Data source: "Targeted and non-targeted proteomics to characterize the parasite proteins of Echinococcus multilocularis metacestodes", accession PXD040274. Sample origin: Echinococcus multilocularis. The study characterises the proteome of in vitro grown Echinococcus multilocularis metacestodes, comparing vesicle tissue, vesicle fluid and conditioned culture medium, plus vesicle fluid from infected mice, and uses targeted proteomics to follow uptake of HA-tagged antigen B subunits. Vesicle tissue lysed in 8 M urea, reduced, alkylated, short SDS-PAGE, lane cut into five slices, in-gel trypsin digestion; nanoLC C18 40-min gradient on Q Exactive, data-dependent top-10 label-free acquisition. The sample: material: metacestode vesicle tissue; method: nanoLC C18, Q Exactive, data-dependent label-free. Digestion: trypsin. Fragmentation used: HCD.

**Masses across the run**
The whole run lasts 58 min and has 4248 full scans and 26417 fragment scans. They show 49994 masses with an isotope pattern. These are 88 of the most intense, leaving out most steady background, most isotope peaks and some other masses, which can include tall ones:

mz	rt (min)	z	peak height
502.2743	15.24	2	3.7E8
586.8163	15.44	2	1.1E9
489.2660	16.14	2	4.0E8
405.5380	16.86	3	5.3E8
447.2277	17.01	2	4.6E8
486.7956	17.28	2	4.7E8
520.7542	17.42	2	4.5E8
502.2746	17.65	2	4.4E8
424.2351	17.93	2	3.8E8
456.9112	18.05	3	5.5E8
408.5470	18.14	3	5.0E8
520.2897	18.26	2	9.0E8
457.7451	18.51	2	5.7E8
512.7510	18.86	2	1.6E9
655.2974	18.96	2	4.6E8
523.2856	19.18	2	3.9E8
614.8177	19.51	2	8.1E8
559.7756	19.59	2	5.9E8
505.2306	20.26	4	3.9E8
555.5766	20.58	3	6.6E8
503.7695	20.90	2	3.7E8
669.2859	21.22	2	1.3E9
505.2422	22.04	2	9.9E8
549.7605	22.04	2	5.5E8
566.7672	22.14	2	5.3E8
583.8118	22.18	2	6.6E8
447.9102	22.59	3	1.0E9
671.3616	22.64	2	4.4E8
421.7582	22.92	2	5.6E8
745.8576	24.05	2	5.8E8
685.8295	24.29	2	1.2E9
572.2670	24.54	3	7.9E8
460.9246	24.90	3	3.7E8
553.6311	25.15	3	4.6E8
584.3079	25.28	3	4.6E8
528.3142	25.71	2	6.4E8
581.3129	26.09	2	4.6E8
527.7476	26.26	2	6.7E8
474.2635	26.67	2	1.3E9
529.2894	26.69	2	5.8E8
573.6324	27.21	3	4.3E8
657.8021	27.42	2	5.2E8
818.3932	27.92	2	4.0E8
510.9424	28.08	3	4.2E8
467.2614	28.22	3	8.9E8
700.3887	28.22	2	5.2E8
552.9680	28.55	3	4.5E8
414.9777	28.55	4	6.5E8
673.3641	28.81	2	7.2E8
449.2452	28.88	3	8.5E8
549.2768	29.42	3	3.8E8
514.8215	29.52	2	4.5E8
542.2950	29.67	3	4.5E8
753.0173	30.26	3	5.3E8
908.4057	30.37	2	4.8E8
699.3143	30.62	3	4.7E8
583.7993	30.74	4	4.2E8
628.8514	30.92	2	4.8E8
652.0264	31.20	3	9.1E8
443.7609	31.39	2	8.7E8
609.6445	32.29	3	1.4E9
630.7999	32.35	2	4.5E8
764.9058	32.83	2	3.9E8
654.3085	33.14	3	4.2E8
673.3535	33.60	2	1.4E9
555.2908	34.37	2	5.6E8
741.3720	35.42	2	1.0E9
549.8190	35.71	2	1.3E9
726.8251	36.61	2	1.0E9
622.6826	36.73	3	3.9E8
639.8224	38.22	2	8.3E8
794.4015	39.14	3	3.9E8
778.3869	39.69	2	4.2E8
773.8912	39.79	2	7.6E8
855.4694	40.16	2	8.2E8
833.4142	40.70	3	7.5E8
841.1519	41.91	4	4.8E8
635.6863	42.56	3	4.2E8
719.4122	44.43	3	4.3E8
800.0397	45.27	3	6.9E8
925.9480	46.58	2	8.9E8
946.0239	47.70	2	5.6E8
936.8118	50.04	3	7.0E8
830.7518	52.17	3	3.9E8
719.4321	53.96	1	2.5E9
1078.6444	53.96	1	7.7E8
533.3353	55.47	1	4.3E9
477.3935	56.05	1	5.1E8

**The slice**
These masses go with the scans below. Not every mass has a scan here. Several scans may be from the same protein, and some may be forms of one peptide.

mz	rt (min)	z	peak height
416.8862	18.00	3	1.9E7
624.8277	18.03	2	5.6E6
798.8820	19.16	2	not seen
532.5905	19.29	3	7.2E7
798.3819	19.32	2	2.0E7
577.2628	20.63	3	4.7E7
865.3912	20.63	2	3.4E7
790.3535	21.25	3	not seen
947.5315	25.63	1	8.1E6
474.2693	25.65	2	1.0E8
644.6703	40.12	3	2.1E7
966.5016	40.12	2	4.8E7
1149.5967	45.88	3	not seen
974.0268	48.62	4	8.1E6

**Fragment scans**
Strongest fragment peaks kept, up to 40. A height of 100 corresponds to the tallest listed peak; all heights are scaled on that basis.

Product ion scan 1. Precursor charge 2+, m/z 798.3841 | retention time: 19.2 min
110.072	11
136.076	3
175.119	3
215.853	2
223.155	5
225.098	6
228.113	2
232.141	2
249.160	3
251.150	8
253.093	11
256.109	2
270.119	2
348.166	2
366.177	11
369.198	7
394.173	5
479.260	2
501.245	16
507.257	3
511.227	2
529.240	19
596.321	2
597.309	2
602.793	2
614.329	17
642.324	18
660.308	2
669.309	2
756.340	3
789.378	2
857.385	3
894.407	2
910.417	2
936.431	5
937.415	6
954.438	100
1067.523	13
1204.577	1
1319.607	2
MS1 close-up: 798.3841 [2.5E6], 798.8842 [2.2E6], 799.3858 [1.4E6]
Proposed sequence: YLDHLPTSGNEHGR [0.99]
Peak identities: 110.07 immonium H; 136.08 immonium Y; 175.12 y1; 223.16 int. HL-CO; 225.10 int. DH-CO; 232.14 y2; 249.16 a2; 251.15 int. HL; 253.09 int. DH; 366.18 int. LDH; 369.20 y3; 479.26 int. LDHL; 501.25 a4; 511.23 b4-H2O; 529.24 b4; 602.79 y11^2; 614.33 a5; 642.32 b5; 660.31 y12^2; 669.31 y6; 756.34 y7; 789.38 precursor-H2O^2; 857.39 y8; 936.43 y9-H2O; 937.42 y9-NH3; 954.44 y9; 1067.52 y10; 1204.58 y11; 1319.61 y12

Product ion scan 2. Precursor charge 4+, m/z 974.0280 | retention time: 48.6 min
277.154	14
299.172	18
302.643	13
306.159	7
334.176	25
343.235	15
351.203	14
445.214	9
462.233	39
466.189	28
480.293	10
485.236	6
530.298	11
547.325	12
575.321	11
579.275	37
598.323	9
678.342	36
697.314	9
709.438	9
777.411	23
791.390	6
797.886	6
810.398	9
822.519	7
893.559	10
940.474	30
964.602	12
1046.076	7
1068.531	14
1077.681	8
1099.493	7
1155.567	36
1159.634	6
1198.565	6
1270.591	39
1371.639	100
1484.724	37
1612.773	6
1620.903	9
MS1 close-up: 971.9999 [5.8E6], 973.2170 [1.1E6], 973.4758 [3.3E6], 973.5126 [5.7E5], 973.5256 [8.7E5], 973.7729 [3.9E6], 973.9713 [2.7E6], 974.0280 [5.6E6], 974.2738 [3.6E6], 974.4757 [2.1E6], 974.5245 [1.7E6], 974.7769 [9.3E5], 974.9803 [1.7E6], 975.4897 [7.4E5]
Proposed sequence: YLPDPSTAQLSSDVVNIDLNKPMSEVLAALTKHPVK with an M+2 precursor [0.85]; alternatively something else [0.15]
Peak identities: 277.15 b2; 343.24 y3; 480.29 y4; 485.24 int. PSTAQ; 598.32 int. PSTAQL; 709.44 y6; 822.52 y7; 893.56 y8; 964.60 y9; 1046.08 y19^2; 1068.53 b10-H2O; 1077.68 y10; 1155.57 b11-H2O; 1159.63 y21^2; 1620.90 y15

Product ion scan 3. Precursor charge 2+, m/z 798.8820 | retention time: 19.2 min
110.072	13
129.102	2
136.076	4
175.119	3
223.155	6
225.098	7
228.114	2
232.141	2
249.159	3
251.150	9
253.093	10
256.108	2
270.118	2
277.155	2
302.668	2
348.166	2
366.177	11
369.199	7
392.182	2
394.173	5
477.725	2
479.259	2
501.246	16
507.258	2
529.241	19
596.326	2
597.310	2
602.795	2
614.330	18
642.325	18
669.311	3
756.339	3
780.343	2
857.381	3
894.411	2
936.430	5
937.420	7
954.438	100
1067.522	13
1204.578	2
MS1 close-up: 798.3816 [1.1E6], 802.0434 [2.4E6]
Proposed sequence: YLDHLPTSGNEHGR with an M+1 precursor [0.99]
Peak identities: 110.07 immonium H; 136.08 immonium Y; 175.12 y1; 223.16 int. HL-CO; 225.10 int. DH-CO; 232.14 y2; 249.16 a2; 251.15 int. HL; 253.09 int. DH; 277.16 b2; 366.18 int. LDH; 369.20 y3; 392.18 b3; 477.73 y9^2; 479.26 int. LDHL; 501.25 a4; 529.24 b4; 602.80 y11^2; 614.33 a5; 642.33 b5; 669.31 y6; 756.34 y7; 857.38 y8; 936.43 y9-H2O; 937.42 y9-NH3; 954.44 y9; 1067.52 y10; 1204.58 y11

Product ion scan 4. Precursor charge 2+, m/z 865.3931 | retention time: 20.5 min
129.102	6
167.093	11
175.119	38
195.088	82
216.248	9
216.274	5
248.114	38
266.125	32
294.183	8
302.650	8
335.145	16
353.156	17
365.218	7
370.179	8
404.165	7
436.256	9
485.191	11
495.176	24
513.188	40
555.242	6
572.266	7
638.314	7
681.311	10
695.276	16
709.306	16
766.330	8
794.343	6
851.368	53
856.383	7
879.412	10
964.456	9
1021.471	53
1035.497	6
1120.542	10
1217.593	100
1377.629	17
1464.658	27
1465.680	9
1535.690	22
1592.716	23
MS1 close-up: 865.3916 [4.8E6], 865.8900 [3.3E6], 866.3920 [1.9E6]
Proposed sequence: HGASC[+57.0215]PVGIGVSC[+57.0215]SADR [0.99]
Peak identities: 167.09 a2; 175.12 y1; 195.09 b2; 248.11 b3-H2O; 266.13 b3; 335.15 b4-H2O; 353.16 b4; 485.19 a5; 495.18 b5-H2O; 513.19 b5; 681.31 a7; 695.28 y6; 709.31 b7; 766.33 b8; 794.34 y7; 851.37 y8; 856.38 precursor-H2O^2; 879.41 b9; 964.46 y9; 1021.47 y10; 1035.50 b11; 1120.54 y11; 1217.59 y12; 1377.63 y13; 1464.66 y14; 1535.69 y15; 1592.72 y16

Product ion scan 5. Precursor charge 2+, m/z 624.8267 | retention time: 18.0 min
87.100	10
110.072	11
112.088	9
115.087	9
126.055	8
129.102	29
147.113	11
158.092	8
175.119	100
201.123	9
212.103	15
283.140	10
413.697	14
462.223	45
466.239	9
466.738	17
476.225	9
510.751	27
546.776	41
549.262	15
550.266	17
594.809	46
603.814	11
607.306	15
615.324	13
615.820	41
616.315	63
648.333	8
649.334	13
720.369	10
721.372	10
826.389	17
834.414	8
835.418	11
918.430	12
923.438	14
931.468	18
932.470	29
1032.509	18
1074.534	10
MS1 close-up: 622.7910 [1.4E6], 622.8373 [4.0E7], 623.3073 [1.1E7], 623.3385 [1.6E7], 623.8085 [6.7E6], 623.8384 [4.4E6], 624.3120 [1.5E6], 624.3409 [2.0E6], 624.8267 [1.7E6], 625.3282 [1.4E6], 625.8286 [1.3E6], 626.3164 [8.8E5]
Proposed sequence: GFRDLEAERR [0.90]
Peak identities: 112.09 immonium R-NH3; 158.09 y1-NH3; 175.12 y1; 476.23 b4; 615.82 precursor-H2O^2; 616.32 precursor-NH3^2; 918.43 b8; 1074.53 b9

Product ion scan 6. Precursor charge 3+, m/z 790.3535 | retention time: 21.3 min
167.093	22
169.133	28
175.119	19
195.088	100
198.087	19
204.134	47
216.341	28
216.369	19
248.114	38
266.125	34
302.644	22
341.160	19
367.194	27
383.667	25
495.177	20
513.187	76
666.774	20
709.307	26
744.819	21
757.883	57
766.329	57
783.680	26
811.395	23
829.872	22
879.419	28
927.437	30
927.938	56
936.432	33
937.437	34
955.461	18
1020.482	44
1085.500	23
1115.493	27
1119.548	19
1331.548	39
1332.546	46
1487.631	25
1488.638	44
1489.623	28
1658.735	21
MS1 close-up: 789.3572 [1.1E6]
Proposed sequence: HGASC[+57.0215]PVGIGVSC[+57.0215]SADRQC[+57.0215]YGK with an M+3 precursor [0.50]; alternatively HGASC[+57.0215]PVGIGVSC[+57.0215]SADRQ[+0.9840]C[+57.0215]YGK with an M+2 precursor [0.50]
Deamidation and a 13C precursor both add about 1 Da.
Peak identities under the best match: 167.09 a2; 195.09 b2; 204.13 y2; 248.11 b3-H2O; 266.13 b3; 367.19 y3; 383.67 b8^2; 495.18 b5-H2O; 513.19 b5; 709.31 b7; 766.33 b8; 783.68 precursor-NH3^3; 811.40 y6; 879.42 b9; 927.44 y17^2; 927.94 y17^2+i; 936.43 b10; 937.44 b10+i; 1331.55 y11; 1332.55 y11+i; 1487.63 y13; 1488.64 y13+i

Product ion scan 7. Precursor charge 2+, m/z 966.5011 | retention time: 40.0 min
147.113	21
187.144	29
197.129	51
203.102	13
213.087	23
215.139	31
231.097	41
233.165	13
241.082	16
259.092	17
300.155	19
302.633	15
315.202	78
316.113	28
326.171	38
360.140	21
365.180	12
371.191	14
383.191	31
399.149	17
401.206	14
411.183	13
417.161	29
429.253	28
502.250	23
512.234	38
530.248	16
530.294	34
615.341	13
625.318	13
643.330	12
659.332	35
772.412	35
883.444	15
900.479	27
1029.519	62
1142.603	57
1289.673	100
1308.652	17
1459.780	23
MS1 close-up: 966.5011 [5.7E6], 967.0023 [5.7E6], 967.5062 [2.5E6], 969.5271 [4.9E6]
Proposed sequence: ITEEGIFLEQLETNPAK [0.99]
Peak identities: 147.11 y1; 187.14 a2; 197.13 b2-H2O; 203.10 int. TE-CO; 213.09 int. TE-H2O; 215.14 b2; 231.10 int. TE; 241.08 int. EE-H2O; 259.09 int. EE; 300.16 int. EGI; 315.20 y3; 316.11 int. EEG; 326.17 b3-H2O; 360.14 int. TEE; 371.19 int. LEQ; 417.16 int. TEEG; 502.25 a5; 512.23 b5-H2O; 530.25 b5; 530.29 y5; 625.32 b6-H2O; 643.33 b6; 659.33 y6; 900.48 y8; 1029.52 y9; 1142.60 y10; 1289.67 y11; 1459.78 y13

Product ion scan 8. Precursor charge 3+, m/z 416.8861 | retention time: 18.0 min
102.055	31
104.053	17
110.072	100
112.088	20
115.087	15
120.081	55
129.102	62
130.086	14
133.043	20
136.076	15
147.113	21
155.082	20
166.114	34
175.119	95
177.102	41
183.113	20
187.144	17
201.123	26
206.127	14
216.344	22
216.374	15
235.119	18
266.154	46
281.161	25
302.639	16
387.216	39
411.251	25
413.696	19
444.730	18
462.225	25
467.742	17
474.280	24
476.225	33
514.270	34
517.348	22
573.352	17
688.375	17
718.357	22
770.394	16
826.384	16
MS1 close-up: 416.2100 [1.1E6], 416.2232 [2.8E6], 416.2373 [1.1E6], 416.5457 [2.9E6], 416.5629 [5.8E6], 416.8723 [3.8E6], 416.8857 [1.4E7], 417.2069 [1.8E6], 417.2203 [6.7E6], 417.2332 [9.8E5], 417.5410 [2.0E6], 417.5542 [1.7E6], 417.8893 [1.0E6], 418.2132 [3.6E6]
Proposed sequence: GFRDLEAERR [0.99]
Peak identities: 102.06 immonium E; 112.09 immonium R-NH3; 120.08 immonium F; 166.11 y2^2; 175.12 y1; 177.10 a2; 266.15 y4^2; 387.22 y6^2; 444.73 y7^2; 476.23 b4; 514.27 y4-NH3; 718.36 b6

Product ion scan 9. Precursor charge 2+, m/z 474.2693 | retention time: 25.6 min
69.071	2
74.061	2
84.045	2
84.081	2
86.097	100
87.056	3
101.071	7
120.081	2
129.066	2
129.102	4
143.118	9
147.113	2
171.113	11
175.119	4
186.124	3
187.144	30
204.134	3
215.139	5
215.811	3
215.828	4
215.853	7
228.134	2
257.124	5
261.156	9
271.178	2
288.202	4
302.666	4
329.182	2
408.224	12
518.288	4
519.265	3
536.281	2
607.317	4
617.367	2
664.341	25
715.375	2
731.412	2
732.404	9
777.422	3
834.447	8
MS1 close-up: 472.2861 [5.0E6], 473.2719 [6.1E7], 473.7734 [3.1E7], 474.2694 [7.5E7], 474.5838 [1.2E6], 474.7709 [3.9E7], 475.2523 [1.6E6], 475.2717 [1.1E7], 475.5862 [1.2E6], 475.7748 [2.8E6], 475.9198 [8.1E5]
Proposed sequence: LGIGAQFGGK [0.99]
Peak identities: 84.05 immonium Q-NH3; 84.08 immonium K-NH3; 86.10 immonium L/I; 101.07 immonium Q; 120.08 immonium F; 129.07 int. GA; 129.10 y1-H2O; 143.12 a2; 147.11 y1; 171.11 b2; 186.12 y2-H2O; 204.13 y2; 228.13 int. GIG; 257.12 int. GAQ; 261.16 y3; 408.22 y4; 536.28 y5; 607.32 y6; 664.34 y7; 777.42 y8; 834.45 y9

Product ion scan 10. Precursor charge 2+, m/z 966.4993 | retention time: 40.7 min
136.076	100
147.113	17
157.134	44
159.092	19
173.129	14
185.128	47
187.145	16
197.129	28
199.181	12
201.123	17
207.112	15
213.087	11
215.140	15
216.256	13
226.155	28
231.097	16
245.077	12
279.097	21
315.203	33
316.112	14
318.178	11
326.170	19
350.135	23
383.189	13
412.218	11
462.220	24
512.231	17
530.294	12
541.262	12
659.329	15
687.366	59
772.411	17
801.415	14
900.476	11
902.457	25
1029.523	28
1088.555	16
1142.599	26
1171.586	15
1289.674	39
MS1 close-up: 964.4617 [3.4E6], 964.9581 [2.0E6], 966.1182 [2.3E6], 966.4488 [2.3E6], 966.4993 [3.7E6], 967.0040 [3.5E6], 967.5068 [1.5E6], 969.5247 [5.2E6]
The same precursor as scan 7. The peaks in common include that scan's y1, y3, y5, y6, y8, y9, y10 and y11.
Proposed sequence: ITEEGIFLEQLETNPAK [0.99]
Peak identities: 147.11 y1; 187.15 a2; 197.13 b2-H2O; 201.12 y2-NH3; 215.14 b2; 315.20 y3; 316.11 int. EEG; 326.17 b3-H2O; 412.22 y4-NH3; 512.23 b5-H2O; 530.29 y5; 659.33 y6; 772.41 y7; 900.48 y8; 1029.52 y9; 1142.60 y10; 1289.67 y11

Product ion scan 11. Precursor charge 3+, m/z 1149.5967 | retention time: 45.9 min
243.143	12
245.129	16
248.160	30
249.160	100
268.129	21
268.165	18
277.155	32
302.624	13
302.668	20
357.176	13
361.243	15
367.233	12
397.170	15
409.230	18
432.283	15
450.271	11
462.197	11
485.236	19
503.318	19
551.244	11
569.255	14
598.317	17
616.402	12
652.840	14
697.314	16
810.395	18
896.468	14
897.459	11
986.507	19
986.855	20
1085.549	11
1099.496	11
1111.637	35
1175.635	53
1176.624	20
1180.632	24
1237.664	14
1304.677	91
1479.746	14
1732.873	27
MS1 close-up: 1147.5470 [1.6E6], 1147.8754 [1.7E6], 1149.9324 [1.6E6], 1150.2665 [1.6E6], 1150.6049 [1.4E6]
Proposed sequence: YLPDPSTAQLSSDVVNIDLNKPM[+15.9949]SEVLAALTK with an M+1 precursor [0.70]; alternatively YLPDPSTAQLSSDVVN[+0.9840]IDLNKPM[+15.9949]SEVLAALTK [0.10]; alternatively YLPDPSTAQLSSDVVNIDLN[+0.9840]KPM[+15.9949]SEVLAALTK [0.05]; alternatively something else [0.15]
Deamidation and a 13C precursor both add about 1 Da.
Peak identities under the best match: 248.16 y2; 249.16 a2; 277.16 b2; 357.18 int. PSTA; 361.24 y3; 397.17 int. PDPS; 432.28 y4; 485.24 int. PSTAQ; 503.32 y5; 569.26 int. PDPSTA; 598.32 int. PSTAQL; 616.40 y6; 1111.64 y11-CH4SO; 1175.64 y11; 1180.63 y22^2

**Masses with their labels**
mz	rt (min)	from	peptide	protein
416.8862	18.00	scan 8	GFRDLEAERR	fumarate hydratase (A0A087W2H9)
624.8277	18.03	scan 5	GFRDLEAERR	fumarate hydratase (A0A087W2H9)
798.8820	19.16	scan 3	YLDHLPTSGNEHGR with an M+1 precursor	fumarate hydratase (A0A087W2H9)
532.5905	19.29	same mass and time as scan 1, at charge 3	YLDHLPTSGNEHGR	fumarate hydratase (A0A087W2H9)
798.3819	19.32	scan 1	YLDHLPTSGNEHGR	fumarate hydratase (A0A087W2H9)
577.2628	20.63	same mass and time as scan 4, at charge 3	HGASC[+57.0215]PVGIGVSC[+57.0215]SADR	fumarate hydratase (A0A087W2H9)
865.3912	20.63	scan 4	HGASC[+57.0215]PVGIGVSC[+57.0215]SADR	fumarate hydratase (A0A087W2H9)
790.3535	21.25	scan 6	HGASC[+57.0215]PVGIGVSC[+57.0215]SADRQC[+57.0215]YGK with an M+3 precursor (uncertain)	fumarate hydratase (A0A087W2H9)
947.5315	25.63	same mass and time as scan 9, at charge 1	LGIGAQFGGK	fumarate hydratase (A0A087W2H9)
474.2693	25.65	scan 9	LGIGAQFGGK	fumarate hydratase (A0A087W2H9)
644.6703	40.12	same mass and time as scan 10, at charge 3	ITEEGIFLEQLETNPAK	fumarate hydratase (A0A087W2H9)
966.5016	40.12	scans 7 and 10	ITEEGIFLEQLETNPAK	fumarate hydratase (A0A087W2H9)
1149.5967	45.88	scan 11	YLPDPSTAQLSSDVVNIDLNKPM[+15.9949]SEVLAALTK with an M+1 precursor (uncertain)	fumarate hydratase (A0A087W2H9)
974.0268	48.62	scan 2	YLPDPSTAQLSSDVVNIDLNKPMSEVLAALTKHPVK with an M+2 precursor	fumarate hydratase (A0A087W2H9)

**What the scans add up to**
- Scans 1, 2, 3, 4, 5, 6, 7, 8, 9, 10 and 11: 8 peptides of fumarate hydratase (EmuJ_000256500, A0A087W2H9). These scans cover residues 275-298, 306-315 and 329-403 of its 563 residues.